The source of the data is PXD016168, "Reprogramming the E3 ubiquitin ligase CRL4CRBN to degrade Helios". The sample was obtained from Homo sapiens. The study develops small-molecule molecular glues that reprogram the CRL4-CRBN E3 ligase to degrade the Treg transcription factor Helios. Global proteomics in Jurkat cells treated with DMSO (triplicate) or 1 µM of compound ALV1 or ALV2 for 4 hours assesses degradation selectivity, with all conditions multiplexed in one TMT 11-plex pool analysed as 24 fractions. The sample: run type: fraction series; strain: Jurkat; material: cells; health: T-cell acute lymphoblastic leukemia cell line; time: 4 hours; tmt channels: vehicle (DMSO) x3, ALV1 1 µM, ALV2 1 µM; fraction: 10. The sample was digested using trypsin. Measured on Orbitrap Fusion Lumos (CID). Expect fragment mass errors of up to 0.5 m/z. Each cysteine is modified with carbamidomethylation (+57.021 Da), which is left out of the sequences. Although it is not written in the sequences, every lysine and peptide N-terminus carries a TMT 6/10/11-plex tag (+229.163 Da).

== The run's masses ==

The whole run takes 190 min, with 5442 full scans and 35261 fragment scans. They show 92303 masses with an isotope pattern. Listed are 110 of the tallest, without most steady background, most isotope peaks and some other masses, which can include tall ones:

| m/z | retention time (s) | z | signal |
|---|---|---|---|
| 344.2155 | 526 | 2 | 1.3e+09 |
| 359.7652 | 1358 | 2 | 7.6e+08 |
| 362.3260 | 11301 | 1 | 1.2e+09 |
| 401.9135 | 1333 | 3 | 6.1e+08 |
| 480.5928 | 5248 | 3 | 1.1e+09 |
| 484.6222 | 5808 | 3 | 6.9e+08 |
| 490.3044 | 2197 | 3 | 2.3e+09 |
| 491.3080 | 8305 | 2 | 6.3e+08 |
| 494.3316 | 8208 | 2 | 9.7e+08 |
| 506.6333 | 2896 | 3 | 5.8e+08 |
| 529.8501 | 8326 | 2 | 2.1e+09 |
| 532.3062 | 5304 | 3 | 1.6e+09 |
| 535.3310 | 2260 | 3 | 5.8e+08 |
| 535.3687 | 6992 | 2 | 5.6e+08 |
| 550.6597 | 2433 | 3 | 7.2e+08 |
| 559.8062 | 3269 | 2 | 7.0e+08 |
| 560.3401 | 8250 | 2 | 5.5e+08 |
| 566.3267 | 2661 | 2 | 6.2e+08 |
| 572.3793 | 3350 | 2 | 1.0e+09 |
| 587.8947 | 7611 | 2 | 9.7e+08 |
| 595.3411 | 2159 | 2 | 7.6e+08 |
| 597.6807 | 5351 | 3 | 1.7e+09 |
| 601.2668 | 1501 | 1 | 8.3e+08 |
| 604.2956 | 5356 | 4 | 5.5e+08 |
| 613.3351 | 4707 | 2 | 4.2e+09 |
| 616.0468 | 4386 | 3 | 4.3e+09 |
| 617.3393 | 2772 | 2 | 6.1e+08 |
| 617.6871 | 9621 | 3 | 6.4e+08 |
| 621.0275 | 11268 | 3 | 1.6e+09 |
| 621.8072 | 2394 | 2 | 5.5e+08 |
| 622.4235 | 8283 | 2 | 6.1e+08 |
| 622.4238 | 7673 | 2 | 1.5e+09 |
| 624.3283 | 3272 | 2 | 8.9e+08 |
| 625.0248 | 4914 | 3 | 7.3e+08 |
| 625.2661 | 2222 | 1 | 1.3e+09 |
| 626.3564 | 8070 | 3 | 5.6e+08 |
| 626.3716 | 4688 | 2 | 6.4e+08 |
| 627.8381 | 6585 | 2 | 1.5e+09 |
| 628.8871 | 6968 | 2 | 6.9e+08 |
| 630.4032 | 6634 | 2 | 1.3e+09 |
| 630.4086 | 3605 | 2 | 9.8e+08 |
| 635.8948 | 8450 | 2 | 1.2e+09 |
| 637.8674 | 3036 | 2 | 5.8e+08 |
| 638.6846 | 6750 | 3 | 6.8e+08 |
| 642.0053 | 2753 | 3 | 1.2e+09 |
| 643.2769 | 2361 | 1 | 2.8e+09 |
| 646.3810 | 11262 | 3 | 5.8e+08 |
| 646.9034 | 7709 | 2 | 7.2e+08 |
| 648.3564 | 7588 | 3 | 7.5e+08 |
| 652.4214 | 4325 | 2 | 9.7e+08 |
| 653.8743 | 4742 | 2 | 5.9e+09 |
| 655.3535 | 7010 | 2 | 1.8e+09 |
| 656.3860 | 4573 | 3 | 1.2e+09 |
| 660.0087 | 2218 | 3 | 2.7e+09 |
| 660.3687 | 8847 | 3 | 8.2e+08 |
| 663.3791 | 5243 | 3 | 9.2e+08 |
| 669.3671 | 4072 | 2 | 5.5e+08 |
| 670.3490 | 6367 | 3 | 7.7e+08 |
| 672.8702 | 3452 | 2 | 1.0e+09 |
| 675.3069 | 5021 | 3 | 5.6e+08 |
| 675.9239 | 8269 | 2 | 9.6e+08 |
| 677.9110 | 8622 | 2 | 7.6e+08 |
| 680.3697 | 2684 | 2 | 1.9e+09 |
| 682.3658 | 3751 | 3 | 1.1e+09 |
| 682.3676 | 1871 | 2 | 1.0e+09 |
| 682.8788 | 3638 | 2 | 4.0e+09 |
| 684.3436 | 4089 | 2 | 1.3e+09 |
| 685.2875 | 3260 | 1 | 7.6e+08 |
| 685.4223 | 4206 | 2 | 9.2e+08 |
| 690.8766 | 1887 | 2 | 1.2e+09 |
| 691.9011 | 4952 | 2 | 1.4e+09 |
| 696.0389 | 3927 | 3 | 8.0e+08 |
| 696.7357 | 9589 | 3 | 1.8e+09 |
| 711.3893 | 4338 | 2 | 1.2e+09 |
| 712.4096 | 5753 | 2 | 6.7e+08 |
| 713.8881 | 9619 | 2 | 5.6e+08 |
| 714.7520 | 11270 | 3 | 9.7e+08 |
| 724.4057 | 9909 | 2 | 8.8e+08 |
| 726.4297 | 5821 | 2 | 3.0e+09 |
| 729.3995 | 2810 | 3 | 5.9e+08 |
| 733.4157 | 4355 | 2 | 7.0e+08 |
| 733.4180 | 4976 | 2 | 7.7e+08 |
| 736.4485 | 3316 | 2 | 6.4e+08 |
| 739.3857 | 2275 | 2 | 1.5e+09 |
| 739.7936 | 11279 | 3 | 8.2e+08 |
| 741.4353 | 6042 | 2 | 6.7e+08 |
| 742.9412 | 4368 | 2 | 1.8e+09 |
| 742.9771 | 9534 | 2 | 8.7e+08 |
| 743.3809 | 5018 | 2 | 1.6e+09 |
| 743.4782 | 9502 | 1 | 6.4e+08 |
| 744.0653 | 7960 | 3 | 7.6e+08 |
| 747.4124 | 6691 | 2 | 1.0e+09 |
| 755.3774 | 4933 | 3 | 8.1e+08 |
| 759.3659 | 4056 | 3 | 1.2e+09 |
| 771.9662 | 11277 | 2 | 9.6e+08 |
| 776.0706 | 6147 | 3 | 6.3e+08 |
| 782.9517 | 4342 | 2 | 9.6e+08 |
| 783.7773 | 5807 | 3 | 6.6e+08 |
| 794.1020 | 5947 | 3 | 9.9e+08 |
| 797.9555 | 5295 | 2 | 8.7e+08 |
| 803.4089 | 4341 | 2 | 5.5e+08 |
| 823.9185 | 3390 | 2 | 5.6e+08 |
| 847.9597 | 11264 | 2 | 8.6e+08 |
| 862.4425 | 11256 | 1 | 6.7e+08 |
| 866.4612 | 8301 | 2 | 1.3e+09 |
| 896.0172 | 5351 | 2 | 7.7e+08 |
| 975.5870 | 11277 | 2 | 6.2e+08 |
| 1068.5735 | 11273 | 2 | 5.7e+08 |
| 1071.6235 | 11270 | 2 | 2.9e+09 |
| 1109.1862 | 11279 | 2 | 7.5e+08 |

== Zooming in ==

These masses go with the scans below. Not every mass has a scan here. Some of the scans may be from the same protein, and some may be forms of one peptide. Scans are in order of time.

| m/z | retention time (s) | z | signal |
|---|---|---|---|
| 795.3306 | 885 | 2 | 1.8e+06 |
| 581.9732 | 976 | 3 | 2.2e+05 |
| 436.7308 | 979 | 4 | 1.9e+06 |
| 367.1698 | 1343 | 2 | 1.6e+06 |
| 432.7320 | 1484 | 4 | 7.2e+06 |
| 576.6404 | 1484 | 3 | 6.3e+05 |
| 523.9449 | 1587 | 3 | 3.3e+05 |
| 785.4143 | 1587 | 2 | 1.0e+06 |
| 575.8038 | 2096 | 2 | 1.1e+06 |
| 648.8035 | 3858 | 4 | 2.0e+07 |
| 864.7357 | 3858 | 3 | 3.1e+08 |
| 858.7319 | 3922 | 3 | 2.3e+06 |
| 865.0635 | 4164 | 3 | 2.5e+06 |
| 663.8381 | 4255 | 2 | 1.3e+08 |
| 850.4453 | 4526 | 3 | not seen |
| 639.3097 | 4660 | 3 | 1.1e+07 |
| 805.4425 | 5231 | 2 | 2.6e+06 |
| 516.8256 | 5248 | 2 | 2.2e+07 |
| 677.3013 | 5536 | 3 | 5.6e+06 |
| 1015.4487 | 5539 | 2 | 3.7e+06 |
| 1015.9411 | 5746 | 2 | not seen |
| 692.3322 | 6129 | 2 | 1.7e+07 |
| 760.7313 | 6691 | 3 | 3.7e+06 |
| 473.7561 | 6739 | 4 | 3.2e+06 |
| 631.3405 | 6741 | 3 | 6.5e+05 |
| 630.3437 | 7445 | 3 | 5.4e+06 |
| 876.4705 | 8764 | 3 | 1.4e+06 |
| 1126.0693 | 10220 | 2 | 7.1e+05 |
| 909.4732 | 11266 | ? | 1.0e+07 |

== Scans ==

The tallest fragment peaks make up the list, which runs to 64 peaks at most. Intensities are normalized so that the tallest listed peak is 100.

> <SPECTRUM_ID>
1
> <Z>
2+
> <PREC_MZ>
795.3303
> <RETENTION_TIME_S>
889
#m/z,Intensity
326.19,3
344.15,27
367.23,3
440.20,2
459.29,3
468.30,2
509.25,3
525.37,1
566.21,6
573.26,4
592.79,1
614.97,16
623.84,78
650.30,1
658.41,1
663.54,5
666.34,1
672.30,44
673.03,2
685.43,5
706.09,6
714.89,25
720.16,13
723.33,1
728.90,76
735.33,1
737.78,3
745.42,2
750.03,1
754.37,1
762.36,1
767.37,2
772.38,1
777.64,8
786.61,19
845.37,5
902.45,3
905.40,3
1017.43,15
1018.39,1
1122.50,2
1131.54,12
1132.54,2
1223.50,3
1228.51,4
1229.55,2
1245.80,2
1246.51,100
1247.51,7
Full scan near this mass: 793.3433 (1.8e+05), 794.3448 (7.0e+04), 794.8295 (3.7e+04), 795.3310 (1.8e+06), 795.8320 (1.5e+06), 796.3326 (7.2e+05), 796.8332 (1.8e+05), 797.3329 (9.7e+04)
Peak labels: y3 +PID at 344.15, y4 +D at 459.29, y5 +N at 573.26, y8 +CGD at 905.40, y11 +TGC at 1223.50, b1 +H at 367.23, b2 +T at 468.30, b3 +G at 525.37, b4 +C at 685.43, b5 +C at 845.37, b6 +G at 902.45, b7 +D at 1017.43, b7^2+ at 509.25, b8 +N at 1131.54, b8^2+ at 566.21, b9 +D at 1246.51, b9^2+ at 623.84, b10^2+ +P at 672.30, b11^2+ +I at 728.90, y3-18 at 326.19, b9-18 at 1228.51, b9-18^2+ at 614.97, p-18^2+ at 786.61, b7 M+1 at 1018.39, b8 M+1 at 1132.54, b9 M+1 at 1247.51
Assignment: HTGCCGDNDPID - 99%
Source protein: Inorganic pyrophosphatase (PPA1, Q15181)

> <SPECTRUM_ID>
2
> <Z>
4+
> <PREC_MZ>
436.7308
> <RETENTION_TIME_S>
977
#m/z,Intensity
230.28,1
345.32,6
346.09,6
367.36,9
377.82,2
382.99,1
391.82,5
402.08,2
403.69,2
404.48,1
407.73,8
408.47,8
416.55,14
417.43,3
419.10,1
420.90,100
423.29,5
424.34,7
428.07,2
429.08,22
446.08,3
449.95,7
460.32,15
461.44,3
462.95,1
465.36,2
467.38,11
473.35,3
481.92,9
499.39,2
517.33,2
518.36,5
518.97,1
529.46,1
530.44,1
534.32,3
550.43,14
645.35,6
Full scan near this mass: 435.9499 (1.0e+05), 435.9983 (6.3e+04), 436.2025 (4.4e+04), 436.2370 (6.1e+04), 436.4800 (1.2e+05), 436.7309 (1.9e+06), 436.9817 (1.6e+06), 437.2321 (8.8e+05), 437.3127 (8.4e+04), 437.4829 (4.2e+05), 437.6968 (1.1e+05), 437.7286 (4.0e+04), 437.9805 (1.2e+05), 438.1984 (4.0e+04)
Peak labels: y2 +PK at 473.35, y4^2+ +WR at 408.47, y5^2+ +M[Oxidation] at 481.92, y6^2+ +H at 550.43, y6^3+ at 367.36, y8^3+ +GQ at 429.08, y9^3+ +D at 467.38, b1 +D at 345.32, b2 +D at 460.32, b3 +G at 517.33, b4 +Q at 645.35, b5^2+ +H at 391.82, b6^2+ +M[Oxidation] at 465.36, b2 M+1 at 461.44
Assignment: DDGQHM[Oxidation]WRPK - 99%
Source protein: Diacylglycerol kinase alpha (DGKA, P23743)

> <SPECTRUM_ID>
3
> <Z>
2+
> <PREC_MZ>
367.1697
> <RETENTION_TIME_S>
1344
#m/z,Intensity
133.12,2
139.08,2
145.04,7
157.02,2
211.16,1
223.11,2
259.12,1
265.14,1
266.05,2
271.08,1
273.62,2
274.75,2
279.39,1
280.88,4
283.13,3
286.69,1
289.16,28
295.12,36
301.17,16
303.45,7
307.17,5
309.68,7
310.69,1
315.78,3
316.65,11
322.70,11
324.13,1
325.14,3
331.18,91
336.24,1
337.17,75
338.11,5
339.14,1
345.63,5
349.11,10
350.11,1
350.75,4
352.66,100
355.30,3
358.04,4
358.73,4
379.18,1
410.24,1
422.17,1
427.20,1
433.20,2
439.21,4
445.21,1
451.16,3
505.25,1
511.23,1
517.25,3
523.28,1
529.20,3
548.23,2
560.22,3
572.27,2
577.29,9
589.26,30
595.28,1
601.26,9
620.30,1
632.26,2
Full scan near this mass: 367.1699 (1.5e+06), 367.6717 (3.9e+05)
Peak labels: none made
Assignment: not identified

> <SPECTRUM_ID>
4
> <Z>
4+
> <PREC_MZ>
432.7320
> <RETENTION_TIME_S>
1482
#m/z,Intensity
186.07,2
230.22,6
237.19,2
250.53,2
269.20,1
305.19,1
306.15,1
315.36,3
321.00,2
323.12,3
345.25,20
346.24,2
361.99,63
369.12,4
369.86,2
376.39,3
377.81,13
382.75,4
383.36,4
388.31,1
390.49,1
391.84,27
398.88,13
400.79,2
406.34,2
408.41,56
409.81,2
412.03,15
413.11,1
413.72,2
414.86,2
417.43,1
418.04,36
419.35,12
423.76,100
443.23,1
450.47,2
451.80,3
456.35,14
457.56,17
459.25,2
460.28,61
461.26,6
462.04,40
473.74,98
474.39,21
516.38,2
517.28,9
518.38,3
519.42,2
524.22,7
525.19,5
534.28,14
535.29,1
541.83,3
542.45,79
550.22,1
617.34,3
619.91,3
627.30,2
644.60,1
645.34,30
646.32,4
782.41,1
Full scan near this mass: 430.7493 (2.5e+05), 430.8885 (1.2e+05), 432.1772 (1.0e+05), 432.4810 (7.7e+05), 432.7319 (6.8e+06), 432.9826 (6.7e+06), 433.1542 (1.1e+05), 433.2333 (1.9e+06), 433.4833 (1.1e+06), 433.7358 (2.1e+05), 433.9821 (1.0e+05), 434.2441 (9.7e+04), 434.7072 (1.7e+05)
Compared with scan 2, this peptide measures about 16.00 Da lighter. Shared peaks include scan 2's b1, b2, b3, b4, b5^2+ and y4^2+. Moved by the same mass, divided by the ion's charge: that scan's b6^2+ to 457.56, y5^2+ to 473.74, y6^2+ to 542.45, y6^3+ to 361.99, y8^3+ to 423.76.
Peak labels: y1 +K at 376.39, y3^2+ +RP at 315.36, y4^2+ +W at 408.41, y5^2+ +M at 473.74, y6^2+ +H at 542.45, y6^3+ at 361.99, y8^3+ +GQ at 423.76, y9^3+ +D at 462.04, b1 +D at 345.25, b2 +D at 460.28, b3 +G at 517.28, b4 +Q at 645.34, b5 +H at 782.41, b5^2+ at 391.84, b6^2+ +M at 457.56, b8^3+ +WR at 419.35, y2-17 at 456.35, b5-18^2+ at 382.75, a4 at 617.34, b2 M+1 at 461.26, b3 M+1 at 518.38, b4 M+1 at 646.32
Assignment: DDGQHMWRPK - 99%
Source protein: Diacylglycerol kinase alpha (DGKA, P23743)

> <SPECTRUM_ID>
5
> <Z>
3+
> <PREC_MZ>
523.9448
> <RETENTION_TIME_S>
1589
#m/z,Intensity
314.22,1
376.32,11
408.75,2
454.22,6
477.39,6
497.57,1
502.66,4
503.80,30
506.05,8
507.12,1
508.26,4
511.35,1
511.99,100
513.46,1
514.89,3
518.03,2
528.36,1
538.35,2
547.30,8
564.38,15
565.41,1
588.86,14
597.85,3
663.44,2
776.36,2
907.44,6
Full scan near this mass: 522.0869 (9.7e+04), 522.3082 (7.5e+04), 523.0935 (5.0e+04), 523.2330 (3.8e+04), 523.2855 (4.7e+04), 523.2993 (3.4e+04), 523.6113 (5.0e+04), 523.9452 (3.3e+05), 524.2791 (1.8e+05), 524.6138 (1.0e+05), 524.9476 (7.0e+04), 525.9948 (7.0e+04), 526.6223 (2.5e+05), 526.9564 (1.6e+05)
Peak labels: y1 +K at 376.32, y2 +T at 477.39, y3 +S at 564.38, y4 +V at 663.44, b5 at 776.36, b6 +M at 907.44, b6^2+ at 454.22, b7^2+ +V at 503.80, b9^2+ +ST at 597.85, b9-18^2+ at 588.86, p-18^3+ at 518.03, y3 M+1 at 565.41
Assignment: SSQDEMVSTK - 99%
Source protein: E3 ubiquitin-protein ligase Praja-2 (PJA2, O43164)

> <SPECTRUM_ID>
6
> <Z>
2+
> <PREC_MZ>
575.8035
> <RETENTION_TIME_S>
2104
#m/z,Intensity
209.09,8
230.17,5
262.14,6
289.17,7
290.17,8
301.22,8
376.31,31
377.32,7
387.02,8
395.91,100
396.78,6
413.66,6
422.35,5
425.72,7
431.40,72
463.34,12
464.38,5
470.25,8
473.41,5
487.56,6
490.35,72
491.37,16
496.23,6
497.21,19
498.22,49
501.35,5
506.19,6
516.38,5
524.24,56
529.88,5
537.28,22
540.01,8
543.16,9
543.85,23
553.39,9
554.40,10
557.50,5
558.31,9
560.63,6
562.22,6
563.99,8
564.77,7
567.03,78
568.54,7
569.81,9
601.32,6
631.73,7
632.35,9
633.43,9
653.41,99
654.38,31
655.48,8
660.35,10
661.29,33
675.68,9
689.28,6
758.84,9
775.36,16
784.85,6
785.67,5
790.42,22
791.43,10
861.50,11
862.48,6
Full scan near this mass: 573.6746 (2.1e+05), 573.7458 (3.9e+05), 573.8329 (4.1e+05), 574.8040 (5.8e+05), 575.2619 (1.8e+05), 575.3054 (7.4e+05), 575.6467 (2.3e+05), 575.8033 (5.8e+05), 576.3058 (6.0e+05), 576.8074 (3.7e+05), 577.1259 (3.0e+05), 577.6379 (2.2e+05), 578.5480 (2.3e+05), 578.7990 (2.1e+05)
Peak labels: none made
Assignment: unknown

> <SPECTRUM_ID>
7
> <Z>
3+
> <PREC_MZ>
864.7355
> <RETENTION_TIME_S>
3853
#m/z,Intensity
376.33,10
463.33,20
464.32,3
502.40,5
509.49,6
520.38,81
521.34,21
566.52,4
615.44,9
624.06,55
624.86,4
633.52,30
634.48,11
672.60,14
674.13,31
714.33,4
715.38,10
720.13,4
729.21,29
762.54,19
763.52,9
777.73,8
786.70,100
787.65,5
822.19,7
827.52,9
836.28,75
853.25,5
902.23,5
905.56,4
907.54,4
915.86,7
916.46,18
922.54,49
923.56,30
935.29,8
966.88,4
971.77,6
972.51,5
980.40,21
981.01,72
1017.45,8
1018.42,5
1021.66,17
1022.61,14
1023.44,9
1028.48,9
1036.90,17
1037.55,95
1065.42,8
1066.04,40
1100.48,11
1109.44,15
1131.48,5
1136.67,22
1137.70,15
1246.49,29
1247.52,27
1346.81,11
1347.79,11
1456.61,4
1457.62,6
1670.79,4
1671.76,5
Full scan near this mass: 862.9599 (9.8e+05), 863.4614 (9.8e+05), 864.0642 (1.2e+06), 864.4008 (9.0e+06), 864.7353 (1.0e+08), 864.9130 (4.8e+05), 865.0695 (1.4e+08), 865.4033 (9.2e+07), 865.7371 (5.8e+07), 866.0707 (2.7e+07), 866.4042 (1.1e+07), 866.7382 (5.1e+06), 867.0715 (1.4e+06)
Against scan 1, this peptide measures about 1002.54 Da heavier. Shared peaks include scan 1's b7, b7^2+, b8, b8^2+, b9, b9^2+, b10^2+ and b11^2+. Moved by the same mass: that scan's y3 to 1346.81 (y10 here).
Peak labels: y1 +K at 376.33, y2 +S at 463.33, y3 +G at 520.38, y4 +I at 633.52, y5 +E at 762.54, y6 +C at 922.54, y7 +V at 1021.66, y8 +D at 1136.67, y10 +PI at 1346.81, y10^2+ at 674.13, b7 at 1017.45, b7^2+ at 509.49, b8 +N at 1131.48, b8^2+ at 566.52, b9 +D at 1246.49, b9^2+ at 624.06, b10^2+ +P at 672.60, b11 +I at 1456.61, b11^2+ at 729.21, b12^2+ +D at 786.70, b13 +V at 1670.79, b13^2+ at 836.28, b14^2+ +C at 915.86, b15^2+ +E at 980.40, b16^2+ +I at 1036.90, b17^2+ +G at 1065.42, b18^2+ +S at 1109.44, y3-18 at 502.40, y6-17 at 905.56, y4-18 or b9-17^2+ at 615.44, y2 M+1 at 464.32, y3 M+1 at 521.34, y4 M+1 at 634.48, y5 M+1 at 763.52, y6 M+1 at 923.56, b7 M+1 at 1018.42, y7 M+1 at 1022.61, y8 M+1 at 1137.70, b9 M+1 at 1247.52, y10 M+1 at 1347.79, b13 M+1 at 1671.76
Assignment: HTGCCGDNDPIDVCEIGSK - 99%
Source protein: Inorganic pyrophosphatase (PPA1, Q15181)

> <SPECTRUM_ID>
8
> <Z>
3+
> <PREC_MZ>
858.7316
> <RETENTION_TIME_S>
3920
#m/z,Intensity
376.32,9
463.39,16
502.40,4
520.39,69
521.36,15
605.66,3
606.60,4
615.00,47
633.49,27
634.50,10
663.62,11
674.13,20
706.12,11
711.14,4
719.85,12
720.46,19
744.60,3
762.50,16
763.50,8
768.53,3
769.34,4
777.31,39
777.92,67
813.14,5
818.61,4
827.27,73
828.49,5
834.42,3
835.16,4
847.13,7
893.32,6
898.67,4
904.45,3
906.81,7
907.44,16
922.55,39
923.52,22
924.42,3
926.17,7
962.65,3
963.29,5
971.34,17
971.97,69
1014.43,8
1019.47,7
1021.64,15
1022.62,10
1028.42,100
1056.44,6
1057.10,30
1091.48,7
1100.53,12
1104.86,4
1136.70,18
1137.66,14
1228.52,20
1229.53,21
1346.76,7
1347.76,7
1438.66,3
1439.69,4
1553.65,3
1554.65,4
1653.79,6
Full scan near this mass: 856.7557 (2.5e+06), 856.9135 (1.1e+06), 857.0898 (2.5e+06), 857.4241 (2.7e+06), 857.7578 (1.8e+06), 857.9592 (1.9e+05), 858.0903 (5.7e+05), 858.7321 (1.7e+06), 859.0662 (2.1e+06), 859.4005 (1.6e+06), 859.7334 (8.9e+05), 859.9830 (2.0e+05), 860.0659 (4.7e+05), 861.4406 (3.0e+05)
Peak labels: y1 +K at 376.32, y2 +S at 463.39, y3 +G at 520.39, y4 +I at 633.49, y5 +E at 762.50, y6 +C at 922.55, y7 +V at 1021.64, y8 +D at 1136.70, y10 +PI at 1346.76, y10^2+ at 674.13, b9 at 1228.52, b9^2+ at 615.00, b10^2+ +P at 663.62, b11 +I at 1438.66, b11^2+ at 719.85, b12 +D at 1553.65, b12^2+ at 777.31, b13^2+ +V at 827.27, b14^2+ +C at 906.81, b15^2+ +E at 971.34, b16^2+ +I at 1028.42, b17^2+ +G at 1056.44, y3-18 at 502.40, y5-18 at 744.60, y6-18 at 904.45, b12-18^2+ at 768.53, b15-18^2+ at 962.65, y3 M+1 at 521.36, y4 M+1 at 634.50, y5 M+1 at 763.50, y6 M+1 at 923.52, y7 M+1 at 1022.62, y8 M+1 at 1137.66, y10 M+1 at 1347.76
Assignment: HTGCCGD[Dehydrated]NDPIDVCEIGSK - 40%; else HTGCCGDND[Dehydrated]PIDVCEIGSK - 40%; else none of these - 20%
The peaks do not settle the modification site.
Source protein: Inorganic pyrophosphatase (PPA1, Q15181)

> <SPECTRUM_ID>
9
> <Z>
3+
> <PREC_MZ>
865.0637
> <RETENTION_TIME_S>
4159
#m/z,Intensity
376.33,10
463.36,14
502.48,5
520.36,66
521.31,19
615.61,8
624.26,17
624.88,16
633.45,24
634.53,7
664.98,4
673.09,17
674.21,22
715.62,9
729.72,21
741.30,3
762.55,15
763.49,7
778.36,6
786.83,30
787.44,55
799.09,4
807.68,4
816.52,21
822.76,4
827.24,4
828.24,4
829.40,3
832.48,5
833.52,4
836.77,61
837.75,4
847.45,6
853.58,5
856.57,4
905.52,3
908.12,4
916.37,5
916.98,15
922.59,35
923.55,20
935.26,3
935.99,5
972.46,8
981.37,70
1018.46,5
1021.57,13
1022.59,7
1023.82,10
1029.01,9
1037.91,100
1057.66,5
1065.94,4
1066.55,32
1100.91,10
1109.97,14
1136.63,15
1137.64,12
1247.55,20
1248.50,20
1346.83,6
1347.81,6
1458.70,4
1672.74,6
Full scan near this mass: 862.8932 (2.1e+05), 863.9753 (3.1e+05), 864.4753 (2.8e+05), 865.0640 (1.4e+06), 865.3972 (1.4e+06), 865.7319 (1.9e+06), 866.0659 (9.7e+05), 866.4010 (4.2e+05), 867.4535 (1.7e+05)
Relative to scan 7, this peptide measures about 0.98 Da heavier. Recurring here: that scan's y3, y4, y5, y6, y7, y8, y10 and y10^2+.
Peak labels: y1 +K at 376.33, y2 +S at 463.36, y3 +G at 520.36, y4 +I at 633.45, y5 +E at 762.55, y6 +C at 922.59, y7 +V at 1021.57, y8 +D at 1136.63, y10 +PI at 1346.83, y10^2+ at 674.21, b9 at 1247.55, b9^2+ at 624.26, b10^2+ +P at 673.09, b11^2+ +I at 729.72, b12^2+ +D at 786.83, b13^2+ +V at 836.77, b14^2+ +C at 916.37, b15^2+ +E at 981.37, b16^2+ +I at 1037.91, b17^2+ +G at 1065.94, y6-17 at 905.52, y10-18^2+ at 664.98, b18-18^2+ or b18-17^2+ at 1100.91, y3 M+1 at 521.31, y4 M+1 at 634.53, y5 M+1 at 763.49, y6 M+1 at 923.55, y7 M+1 at 1022.59, y8 M+1 at 1137.64, y10 M+1 at 1347.81
Assignment: HTGCCGDN[Deamidated]DPIDVCEIGSK - 65%; else none of these - 35%
Source protein: Inorganic pyrophosphatase (PPA1, Q15181), if the peptide is right

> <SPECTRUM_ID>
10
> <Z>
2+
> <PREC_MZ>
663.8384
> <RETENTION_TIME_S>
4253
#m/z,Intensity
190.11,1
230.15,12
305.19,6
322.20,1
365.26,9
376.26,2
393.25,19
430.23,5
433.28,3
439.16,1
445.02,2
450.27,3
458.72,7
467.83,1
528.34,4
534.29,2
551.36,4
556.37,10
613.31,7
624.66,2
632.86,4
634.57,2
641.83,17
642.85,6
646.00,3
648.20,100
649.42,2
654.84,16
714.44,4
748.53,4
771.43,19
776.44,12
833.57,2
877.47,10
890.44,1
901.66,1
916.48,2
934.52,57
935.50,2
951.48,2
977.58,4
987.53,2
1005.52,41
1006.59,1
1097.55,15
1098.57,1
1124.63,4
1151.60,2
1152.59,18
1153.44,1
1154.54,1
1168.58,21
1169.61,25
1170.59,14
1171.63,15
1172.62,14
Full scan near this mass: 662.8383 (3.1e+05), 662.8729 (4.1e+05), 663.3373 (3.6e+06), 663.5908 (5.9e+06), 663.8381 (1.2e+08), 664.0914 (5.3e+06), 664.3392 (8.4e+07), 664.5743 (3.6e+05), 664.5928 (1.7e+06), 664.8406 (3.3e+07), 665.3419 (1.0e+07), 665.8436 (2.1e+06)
Peak labels: y2 +FR at 322.20, y4 +GA at 450.27, y5 +T at 551.36, y6 +Y at 714.44, y7 +G at 771.43, y8 +Y at 934.52, b2 +YY at 556.37, b3 +G at 613.31, b4 +Y at 776.44, b5 +T at 877.47, b7 +GA at 1005.52, b8 +F at 1152.59, y2-17 at 305.19, y4-17 at 433.28, y5-17 at 534.29, y8-18^2+ at 458.72, b7-18 at 987.53, a1 at 365.26, a2 at 528.34, a7 at 977.58, a8 at 1124.63, y3 or b1 at 393.25, p-18^2+ at 654.84, y8 M+1 at 935.50, b7 M+1 at 1006.59, b8 M+1 at 1153.44
Assignment: YYGYTGAFR - 99%
Source protein: Serotransferrin (TF, Q29443, Bos taurus) (or a close relative), a common contaminant

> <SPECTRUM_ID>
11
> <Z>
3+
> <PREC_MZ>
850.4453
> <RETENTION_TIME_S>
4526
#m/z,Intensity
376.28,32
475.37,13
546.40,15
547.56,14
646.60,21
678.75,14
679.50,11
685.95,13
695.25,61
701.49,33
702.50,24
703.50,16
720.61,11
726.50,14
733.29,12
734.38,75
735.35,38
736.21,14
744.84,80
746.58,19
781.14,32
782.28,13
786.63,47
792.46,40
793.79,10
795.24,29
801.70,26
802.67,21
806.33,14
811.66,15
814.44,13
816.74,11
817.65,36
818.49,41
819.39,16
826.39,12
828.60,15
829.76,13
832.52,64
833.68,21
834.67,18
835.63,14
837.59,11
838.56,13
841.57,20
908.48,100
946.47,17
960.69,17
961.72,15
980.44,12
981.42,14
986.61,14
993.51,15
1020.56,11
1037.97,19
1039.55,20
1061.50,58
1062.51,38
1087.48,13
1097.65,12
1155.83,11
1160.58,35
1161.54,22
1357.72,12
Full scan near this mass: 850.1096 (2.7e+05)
Peak labels: y1 +K at 376.28, y2 +V at 475.37, y3 +A at 546.40, y5 +SL at 746.58, y7 +IT at 960.69, y8 +H at 1097.65, y10^2+ +HG at 646.60, y11^2+ +P at 695.25, y12^2+ +V at 744.84, y15^2+ +PDD at 908.48, b4 at 734.38, b6 +PD at 946.47, b7 +D at 1061.50, b8 +V at 1160.58, b11^2+ +PHG at 726.50, b12^2+ +H at 795.24, b17^2+ at 1037.97, b18^2+ +V at 1087.48, b4 M+1 at 735.35, b7 M+1 at 1062.51, b8 M+1 at 1161.54
Assignment: MEEDPDDVPHGHITSLAVK picked at isotope +1 - 99%
Source protein: N-alpha-acetyltransferase 10 (NAA10, P41227)

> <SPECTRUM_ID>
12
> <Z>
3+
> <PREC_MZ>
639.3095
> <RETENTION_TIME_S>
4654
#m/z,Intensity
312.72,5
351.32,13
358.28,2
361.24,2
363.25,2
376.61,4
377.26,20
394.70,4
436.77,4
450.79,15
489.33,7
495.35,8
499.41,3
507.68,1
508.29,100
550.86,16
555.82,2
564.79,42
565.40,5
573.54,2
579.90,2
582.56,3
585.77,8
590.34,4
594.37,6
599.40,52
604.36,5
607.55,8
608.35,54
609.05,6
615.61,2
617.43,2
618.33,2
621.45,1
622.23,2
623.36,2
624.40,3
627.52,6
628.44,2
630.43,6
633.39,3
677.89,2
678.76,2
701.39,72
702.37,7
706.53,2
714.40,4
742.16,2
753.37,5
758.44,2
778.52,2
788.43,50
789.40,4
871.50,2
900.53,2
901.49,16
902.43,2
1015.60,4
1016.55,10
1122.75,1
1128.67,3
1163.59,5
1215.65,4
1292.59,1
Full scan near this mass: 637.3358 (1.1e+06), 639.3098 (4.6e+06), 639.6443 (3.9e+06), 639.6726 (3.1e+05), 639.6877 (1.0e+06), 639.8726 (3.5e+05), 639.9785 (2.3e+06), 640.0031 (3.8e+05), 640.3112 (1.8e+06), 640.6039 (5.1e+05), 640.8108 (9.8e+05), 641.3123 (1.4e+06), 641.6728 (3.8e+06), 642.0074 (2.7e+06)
Peak labels: y2 +WR at 361.24, y3 +Q at 489.33, y4 +D at 604.36, y5 +P at 701.39, y5^2+ at 351.32, y6 +S at 788.43, y6^2+ at 394.70, y7 +L at 901.49, y8 +D at 1016.55, y9 +F at 1163.59, y9^2+ at 582.56, b1 +Q at 358.28, b2 +H at 495.35, b3 +E at 624.40, b3^2+ at 312.72, b4 +E at 753.37, b4^2+ at 377.26, b5 +F at 900.53, b5^2+ at 450.79, b6 +D at 1015.60, b6^2+ at 508.29, b7 +L at 1128.67, b7^2+ at 564.79, b8 +S at 1215.65, b8^2+ at 608.35, b10^2+ +PD at 714.40, b11^2+ +Q at 778.52, b12^2+ +W at 871.50, b7-18^2+ at 555.82, b8-18^2+ at 599.40, y6 M+1 at 789.40, y7 M+1 at 902.43
Assignment: QHEEFDLSPDQWR - 99%
Source protein: Telomerase-binding protein EST1A (SMG6, Q86US8)

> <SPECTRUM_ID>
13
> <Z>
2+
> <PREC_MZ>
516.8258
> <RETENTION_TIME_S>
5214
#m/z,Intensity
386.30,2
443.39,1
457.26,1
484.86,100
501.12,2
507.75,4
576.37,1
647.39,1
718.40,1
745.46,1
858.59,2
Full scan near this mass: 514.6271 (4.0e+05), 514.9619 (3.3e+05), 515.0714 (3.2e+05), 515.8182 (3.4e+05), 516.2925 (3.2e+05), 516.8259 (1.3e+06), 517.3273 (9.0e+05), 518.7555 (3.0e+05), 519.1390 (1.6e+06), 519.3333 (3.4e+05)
Peak labels: b5 at 745.46, p-18^2+ at 507.75
Assignment: AILM[Oxidation]ALR - 90%
Source protein: Periodic tryptophan protein 2 homolog (PWP2, Q15269)

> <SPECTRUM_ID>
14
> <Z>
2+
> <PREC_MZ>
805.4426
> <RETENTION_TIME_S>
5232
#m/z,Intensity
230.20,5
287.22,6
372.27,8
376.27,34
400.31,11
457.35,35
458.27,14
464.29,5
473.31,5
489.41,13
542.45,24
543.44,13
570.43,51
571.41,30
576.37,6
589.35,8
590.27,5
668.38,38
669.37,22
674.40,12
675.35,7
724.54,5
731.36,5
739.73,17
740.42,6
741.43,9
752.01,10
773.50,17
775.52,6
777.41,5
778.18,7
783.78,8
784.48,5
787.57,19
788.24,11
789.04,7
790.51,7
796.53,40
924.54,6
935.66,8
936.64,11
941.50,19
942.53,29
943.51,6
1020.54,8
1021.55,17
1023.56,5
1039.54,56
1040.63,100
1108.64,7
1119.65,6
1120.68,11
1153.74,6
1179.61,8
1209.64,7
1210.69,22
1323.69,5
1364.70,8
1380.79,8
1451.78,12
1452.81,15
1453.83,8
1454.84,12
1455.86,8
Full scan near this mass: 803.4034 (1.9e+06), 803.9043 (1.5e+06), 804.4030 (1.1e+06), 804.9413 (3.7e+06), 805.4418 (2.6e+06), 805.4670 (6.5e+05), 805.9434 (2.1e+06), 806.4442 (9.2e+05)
Peak labels: none made
Assignment: not identified

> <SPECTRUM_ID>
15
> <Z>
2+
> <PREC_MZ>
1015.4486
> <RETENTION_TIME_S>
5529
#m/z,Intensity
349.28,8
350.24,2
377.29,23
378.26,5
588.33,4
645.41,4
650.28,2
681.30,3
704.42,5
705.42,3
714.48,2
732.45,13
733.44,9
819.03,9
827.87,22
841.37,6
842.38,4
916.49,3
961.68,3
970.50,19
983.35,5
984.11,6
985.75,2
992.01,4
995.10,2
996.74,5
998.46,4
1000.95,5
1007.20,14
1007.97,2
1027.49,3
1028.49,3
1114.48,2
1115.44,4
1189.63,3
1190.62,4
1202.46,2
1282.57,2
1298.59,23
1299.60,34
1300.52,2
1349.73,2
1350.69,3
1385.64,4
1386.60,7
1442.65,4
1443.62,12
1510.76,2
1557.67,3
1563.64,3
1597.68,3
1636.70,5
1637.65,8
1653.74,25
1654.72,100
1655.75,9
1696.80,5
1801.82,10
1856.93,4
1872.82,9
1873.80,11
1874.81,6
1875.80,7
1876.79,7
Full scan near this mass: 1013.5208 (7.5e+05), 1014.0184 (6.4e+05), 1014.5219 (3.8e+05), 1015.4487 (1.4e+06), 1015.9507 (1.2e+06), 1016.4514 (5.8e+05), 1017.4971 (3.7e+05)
Peak labels: y5 at 681.30, y6 +C at 841.37, y7 +W at 1027.49, y8 +S at 1114.48, y10 +PS at 1298.59, y11 +S at 1385.64, y12 +G at 1442.65, y14 +PN at 1653.74, b1 +F at 377.29, b3 +PN at 588.33, b4 +G at 645.41, b5 +S at 732.45, b7 +PS at 916.49, b9 +SW at 1189.63, b10 +C at 1349.73, y14-17 at 1636.70, b5-18 at 714.48, a1 at 349.28, a5 at 704.42, p-17^2+ at 1007.20, b1 M+1 at 378.26
Assignment: FPNGSPSSWCCSVCR - 99%
Source protein: Ubiquitin carboxyl-terminal hydrolase 3 (USP3, Q9Y6I4)

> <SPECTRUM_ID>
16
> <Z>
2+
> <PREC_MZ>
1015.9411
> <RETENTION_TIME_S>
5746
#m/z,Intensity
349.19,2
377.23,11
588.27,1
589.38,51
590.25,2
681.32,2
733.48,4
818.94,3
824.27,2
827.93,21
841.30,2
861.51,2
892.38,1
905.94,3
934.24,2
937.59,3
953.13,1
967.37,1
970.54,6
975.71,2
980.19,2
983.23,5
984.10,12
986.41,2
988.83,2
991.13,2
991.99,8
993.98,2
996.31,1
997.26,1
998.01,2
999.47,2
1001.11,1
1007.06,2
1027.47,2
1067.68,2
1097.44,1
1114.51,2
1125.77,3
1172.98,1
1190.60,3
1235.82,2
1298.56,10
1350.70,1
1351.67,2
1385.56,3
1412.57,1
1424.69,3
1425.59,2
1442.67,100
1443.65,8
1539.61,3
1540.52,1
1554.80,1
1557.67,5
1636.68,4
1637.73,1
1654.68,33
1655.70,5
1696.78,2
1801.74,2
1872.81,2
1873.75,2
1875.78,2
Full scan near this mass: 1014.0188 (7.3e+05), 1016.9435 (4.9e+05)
Compared with scan 15, this peptide measures about 0.98 Da heavier. The peaks in common include that scan's b1, y5, y7, y8, y10, y11 and y12.
Peak labels: y5 at 681.32, y7 +WC at 1027.47, y8 +S at 1114.51, y10 +PS at 1298.56, y11 +S at 1385.56, y12 +G at 1442.67, y13 +N[Deamidated] at 1557.67, y14 +P at 1654.68, y14^2+ at 827.93, b1 +F at 377.23, b3 +PN[Deamidated] at 589.38, b5 +GS at 733.48, b9 at 1190.60, b13 at 1696.78, y6-17 at 824.27, y12-18 at 1424.69, y13-18 at 1539.61, y14-18 at 1636.68, y14-18^2+ at 818.94, a1 at 349.19, b3 M+1 at 590.25, y12 M+1 at 1443.65, y14 M+1 at 1655.70
Assignment: FPN[Deamidated]GSPSSWCCSVCR - 98%
Source protein: Ubiquitin carboxyl-terminal hydrolase 3 (USP3, Q9Y6I4)

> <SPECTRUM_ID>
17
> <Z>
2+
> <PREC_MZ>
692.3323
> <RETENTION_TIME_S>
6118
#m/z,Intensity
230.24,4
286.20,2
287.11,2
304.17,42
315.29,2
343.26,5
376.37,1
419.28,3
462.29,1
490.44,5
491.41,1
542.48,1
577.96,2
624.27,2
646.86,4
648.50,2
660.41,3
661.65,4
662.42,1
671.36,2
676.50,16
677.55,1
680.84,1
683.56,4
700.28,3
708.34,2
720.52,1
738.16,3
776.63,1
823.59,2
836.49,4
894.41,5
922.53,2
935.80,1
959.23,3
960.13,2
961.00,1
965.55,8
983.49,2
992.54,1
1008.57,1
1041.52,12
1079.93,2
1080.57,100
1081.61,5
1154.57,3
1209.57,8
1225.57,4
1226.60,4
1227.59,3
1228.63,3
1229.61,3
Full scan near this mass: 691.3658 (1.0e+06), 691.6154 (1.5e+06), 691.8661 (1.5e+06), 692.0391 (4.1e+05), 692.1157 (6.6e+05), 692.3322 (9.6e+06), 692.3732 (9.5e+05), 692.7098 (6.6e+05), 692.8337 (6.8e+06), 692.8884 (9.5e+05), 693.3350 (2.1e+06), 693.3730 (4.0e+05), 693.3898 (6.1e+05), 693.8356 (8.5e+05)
Peak labels: y2 +ER at 304.17, y3 +D at 419.28, y5 +CE at 708.34, y6 +W at 894.41, y7 +F at 1041.52, b1 +L at 343.26, b2 +F at 490.44, b3 +W at 676.50, b4 +C at 836.49, b5 +E at 965.55, b6 +D at 1080.57, b7 +E at 1209.57, y2-18 at 286.20, a3 at 648.50, p-18^2+ at 683.56, b2 M+1 at 491.41, b3 M+1 at 677.55, b6 M+1 at 1081.61
Assignment: LFWCEDER - 99%
Source protein: Phenylalanine--tRNA ligase, mitochondrial (FARS2, O95363)

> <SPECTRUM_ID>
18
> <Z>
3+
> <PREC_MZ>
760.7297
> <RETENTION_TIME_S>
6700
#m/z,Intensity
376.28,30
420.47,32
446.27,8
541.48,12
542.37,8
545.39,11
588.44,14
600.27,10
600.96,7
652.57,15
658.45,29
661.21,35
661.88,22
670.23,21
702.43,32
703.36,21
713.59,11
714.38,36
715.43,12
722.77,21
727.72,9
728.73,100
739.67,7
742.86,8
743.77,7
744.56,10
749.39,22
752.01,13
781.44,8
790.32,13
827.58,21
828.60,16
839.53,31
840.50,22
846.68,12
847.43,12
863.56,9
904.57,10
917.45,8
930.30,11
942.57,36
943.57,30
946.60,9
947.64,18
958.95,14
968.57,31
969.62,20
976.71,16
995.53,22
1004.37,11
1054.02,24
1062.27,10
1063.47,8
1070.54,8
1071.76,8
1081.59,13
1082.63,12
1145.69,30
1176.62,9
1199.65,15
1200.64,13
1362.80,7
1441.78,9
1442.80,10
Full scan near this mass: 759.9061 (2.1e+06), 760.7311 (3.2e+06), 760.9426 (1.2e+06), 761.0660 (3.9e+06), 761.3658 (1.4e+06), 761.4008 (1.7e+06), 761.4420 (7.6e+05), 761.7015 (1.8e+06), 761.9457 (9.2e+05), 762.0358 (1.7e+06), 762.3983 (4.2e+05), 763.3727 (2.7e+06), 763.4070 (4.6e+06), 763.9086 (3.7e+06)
Peak labels: y5 at 588.44, y6 +N at 702.43, y7 +H at 839.53, y7^2+ at 420.47, y8 +E at 968.57, y9 +L at 1081.59, y9^2+ at 541.48, y11^2+ +QE at 670.23, y12^2+ +D at 727.72, b4 at 714.38, b5 +I at 827.58, b6 +D at 942.57, b7 +Q at 1070.54, b8 +E at 1199.65, b8^2+ at 600.27, b10 +LE at 1441.78, b14^2+ at 947.64, b15^2+ +L at 1004.37, b4 M+1 at 715.43, y7 M+1 at 840.50, b8 M+1 at 1200.64
Assignment: LQNEIDQELEHNNSLVR - 99%
Source protein: PDZ domain-containing protein 8 (PDZD8, Q8NEN9)

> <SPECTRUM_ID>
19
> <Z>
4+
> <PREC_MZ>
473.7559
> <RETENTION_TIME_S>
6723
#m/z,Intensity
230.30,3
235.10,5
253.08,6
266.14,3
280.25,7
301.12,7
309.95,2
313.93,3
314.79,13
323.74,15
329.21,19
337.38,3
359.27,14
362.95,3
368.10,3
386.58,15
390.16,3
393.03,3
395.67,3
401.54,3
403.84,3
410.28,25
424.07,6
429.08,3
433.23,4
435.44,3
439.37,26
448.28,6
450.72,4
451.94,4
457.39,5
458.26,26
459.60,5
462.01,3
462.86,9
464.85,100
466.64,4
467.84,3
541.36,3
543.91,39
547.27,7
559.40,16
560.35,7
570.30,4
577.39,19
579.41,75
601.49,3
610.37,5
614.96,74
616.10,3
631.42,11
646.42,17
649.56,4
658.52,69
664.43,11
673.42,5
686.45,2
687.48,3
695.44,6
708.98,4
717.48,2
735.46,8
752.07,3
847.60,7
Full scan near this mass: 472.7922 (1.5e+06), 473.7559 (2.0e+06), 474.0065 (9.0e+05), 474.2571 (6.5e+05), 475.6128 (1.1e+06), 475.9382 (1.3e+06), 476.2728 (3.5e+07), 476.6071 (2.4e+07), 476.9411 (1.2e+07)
Peak labels: y2 +PH at 253.08, y3 +H at 390.16, y6 +LGL at 673.42, y9^2+ +FHE at 543.91, y10^2+ +A at 579.41, y10^3+ at 386.58, y11^2+ +A at 614.96, y11^3+ at 410.28, y12^2+ +S at 658.52, y12^3+ at 439.37, y13^2+ +T at 708.98, b1 +V at 329.21, b3 +FT at 577.39, b4 +S at 664.43, b5 +A at 735.46, b9^2+ at 610.37, b11^2+ +LG at 695.44, b2-18 at 458.26, b3-18 at 559.40, b4-18 at 646.42, b5-18 at 717.48
Assignment: VFTSAAFHELGLHPH - 99%
Source protein: ATP-dependent DNA helicase DDX31 (DDX31, Q9H8H2)

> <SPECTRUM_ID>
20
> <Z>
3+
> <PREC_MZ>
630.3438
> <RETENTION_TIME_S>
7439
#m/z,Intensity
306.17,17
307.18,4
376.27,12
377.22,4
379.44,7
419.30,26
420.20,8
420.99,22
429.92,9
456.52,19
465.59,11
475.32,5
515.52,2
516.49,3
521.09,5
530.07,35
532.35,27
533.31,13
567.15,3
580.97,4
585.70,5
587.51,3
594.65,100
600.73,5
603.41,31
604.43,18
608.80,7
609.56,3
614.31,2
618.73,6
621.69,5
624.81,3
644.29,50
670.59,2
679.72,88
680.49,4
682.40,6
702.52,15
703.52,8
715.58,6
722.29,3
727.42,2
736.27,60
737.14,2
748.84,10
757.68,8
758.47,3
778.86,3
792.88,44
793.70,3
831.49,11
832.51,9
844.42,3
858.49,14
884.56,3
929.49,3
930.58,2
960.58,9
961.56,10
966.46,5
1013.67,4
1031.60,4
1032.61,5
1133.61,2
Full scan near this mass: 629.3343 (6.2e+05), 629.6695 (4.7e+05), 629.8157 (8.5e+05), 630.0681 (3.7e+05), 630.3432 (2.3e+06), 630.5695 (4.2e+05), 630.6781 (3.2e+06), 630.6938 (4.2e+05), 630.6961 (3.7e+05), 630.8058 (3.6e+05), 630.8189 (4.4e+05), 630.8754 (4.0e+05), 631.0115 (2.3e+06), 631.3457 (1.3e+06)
Peak labels: y2 +MR at 306.17, y3 +I at 419.30, y4 +L at 532.35, y5 +A at 603.41, y6 +V at 702.52, y7 +E at 831.49, y8 +E at 960.58, y9 +A at 1031.60, y9^2+ at 516.49, b5^2+ at 379.44, b6 +T at 858.49, b6^2+ at 429.92, b7 +A at 929.49, b7^2+ at 465.59, b8^2+ +E at 530.07, b9^2+ +E at 594.65, b10^2+ +V at 644.29, b11^2+ +A at 679.72, b12^2+ +L at 736.27, b13^2+ +I at 792.88, b7-18^2+ at 456.52, y3 M+1 at 420.20, y6 M+1 at 703.52, b7 M+1 at 930.58
Assignment: HAGVYTAEEVALIMR - 99%
Source protein: KAT8 regulatory NSL complex subunit 2 (KANSL2, Q9H9L4)

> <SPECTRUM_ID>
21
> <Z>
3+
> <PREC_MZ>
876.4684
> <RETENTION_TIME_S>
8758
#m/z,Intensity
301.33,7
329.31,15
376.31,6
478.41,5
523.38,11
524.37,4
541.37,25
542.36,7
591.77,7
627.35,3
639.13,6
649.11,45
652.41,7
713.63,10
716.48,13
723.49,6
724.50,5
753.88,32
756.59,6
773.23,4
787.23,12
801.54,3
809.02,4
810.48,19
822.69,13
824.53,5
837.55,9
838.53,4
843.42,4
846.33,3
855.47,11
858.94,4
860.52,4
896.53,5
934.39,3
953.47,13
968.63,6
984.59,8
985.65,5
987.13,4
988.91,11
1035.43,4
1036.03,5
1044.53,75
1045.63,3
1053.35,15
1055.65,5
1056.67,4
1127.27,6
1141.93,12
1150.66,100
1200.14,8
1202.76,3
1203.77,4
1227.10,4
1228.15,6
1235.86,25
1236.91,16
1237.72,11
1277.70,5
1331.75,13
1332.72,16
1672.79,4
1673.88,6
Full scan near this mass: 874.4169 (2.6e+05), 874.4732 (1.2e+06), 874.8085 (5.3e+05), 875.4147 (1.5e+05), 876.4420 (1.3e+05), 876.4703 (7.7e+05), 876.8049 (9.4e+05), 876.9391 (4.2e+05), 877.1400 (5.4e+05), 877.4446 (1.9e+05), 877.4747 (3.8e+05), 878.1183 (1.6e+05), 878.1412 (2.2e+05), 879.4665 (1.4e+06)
Peak labels: y1 +K at 376.31, y2 +F at 523.38, y3 +E at 652.41, y4 +A at 723.49, y5 +N at 837.55, y6 +F at 984.59, y7 +A at 1055.65, y8 +F at 1202.76, y9 +E at 1331.75, y12 +PEN[Deamidated] at 1672.79, b1 +V at 329.31, b3 +PD at 541.37, b5^2+ +GK at 478.41, b8^2+ +PEN[Deamidated] at 649.11, b9^2+ +E at 713.63, b10^2+ +F at 787.23, b11^2+ +A at 822.69, b13^2+ +FN at 953.47, b14^2+ +A at 988.91, b15^2+ +E at 1053.35, a1 at 301.33, y2 M+1 at 524.37, b3 M+1 at 542.36, y5 M+1 at 838.53, y6 M+1 at 985.65, y7 M+1 at 1056.67
Assignment: VPDGKPEN[Deamidated]EFAFNAEFK - 95%
Source protein: Inorganic pyrophosphatase (PPA1, Q15181)

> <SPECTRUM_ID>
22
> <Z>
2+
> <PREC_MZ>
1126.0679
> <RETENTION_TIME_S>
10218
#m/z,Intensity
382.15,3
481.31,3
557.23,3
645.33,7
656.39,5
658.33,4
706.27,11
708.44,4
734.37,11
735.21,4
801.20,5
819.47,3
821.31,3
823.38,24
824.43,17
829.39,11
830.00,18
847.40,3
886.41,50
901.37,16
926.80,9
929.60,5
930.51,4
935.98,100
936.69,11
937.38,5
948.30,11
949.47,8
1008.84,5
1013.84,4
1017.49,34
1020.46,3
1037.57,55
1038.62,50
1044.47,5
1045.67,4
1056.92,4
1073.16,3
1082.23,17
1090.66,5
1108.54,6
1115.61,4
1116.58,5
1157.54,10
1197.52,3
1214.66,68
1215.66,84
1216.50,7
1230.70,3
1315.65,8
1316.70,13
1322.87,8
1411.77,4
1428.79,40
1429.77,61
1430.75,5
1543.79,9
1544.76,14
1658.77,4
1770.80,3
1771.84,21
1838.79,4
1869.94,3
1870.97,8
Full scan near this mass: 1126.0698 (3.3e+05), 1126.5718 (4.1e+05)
Peak labels: y3 +YEA at 382.15, y4 +V at 481.31, y7 +GGL at 708.44, y8 +D at 823.38, y9 +L at 936.69, y10 +T at 1037.57, b7 at 929.60, b8 +D at 1044.47, b9 +A at 1115.61, b10 +V at 1214.66, b11 +T at 1315.65, b12 +L at 1428.79, b13 +D at 1543.79, b16 +GGL at 1770.80, b17 +V at 1869.94, b12-17 at 1411.77, y8 M+1 at 824.43
Assignment: AISNNEADAVTLDGGLVYEA - 90%
Source protein: Serotransferrin (TF, Q29443, Bos taurus), a common contaminant

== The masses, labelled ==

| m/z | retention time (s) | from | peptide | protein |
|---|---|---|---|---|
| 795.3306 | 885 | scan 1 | HTGCCGDNDPID | PPA1 |
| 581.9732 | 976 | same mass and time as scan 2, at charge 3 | DDGQHM[Oxidation]WRPK | DGKA |
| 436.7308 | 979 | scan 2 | DDGQHM[Oxidation]WRPK | DGKA |
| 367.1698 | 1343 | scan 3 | not assigned | - |
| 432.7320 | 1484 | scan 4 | DDGQHMWRPK | DGKA |
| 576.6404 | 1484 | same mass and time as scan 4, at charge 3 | DDGQHMWRPK | DGKA |
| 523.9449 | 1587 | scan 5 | SSQDEMVSTK | PJA2 |
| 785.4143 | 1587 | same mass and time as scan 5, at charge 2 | SSQDEMVSTK | PJA2 |
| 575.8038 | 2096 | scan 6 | not assigned | - |
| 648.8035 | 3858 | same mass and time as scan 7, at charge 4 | HTGCCGDNDPIDVCEIGSK | PPA1 |
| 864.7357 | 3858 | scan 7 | HTGCCGDNDPIDVCEIGSK | PPA1 |
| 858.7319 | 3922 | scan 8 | HTGCCGD[Dehydrated]NDPIDVCEIGSK (site uncertain) | PPA1 |
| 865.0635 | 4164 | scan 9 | HTGCCGDN[Deamidated]DPIDVCEIGSK (uncertain) | PPA1, if the peptide is right |
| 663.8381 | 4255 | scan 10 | YYGYTGAFR | TF of Bos taurus (or a close relative), a contaminant |
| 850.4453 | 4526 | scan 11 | MEEDPDDVPHGHITSLAVK picked at isotope +1 | NAA10 |
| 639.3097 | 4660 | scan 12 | QHEEFDLSPDQWR | SMG6 |
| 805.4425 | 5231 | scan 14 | not assigned | - |
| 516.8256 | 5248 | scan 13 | AILM[Oxidation]ALR | PWP2 |
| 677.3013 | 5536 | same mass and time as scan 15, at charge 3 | FPNGSPSSWCCSVCR | USP3 |
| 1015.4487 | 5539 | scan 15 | FPNGSPSSWCCSVCR | USP3 |
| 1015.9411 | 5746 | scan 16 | FPN[Deamidated]GSPSSWCCSVCR | USP3 |
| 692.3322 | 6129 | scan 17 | LFWCEDER | FARS2 |
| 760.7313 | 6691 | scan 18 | LQNEIDQELEHNNSLVR | PDZD8 |
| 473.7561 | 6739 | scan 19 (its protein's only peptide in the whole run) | VFTSAAFHELGLHPH | DDX31 (rests on one peptide) |
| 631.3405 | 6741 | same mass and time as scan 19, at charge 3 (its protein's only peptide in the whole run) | VFTSAAFHELGLHPH | DDX31 (rests on one peptide) |
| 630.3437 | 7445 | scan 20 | HAGVYTAEEVALIMR | KANSL2 |
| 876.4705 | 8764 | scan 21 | VPDGKPEN[Deamidated]EFAFNAEFK | PPA1 |
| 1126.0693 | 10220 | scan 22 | AISNNEADAVTLDGGLVYEA | TF of Bos taurus, a contaminant |
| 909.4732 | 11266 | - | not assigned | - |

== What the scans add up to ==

- Scans 1, 7, 8 and 21: 3 peptides of Inorganic pyrophosphatase (PPA1, Q15181). These scans cover residues 110-128 and 195-211 of its 289 residues. Scan 9 may belong here too.
- Scans 10 and 22: 2 peptides of Serotransferrin (TF, Q29443, Bos taurus), a common contaminant. These scans cover residues 69-88 and 540-548 of its 704 residues. 1 of the peptides could also come from a close relative.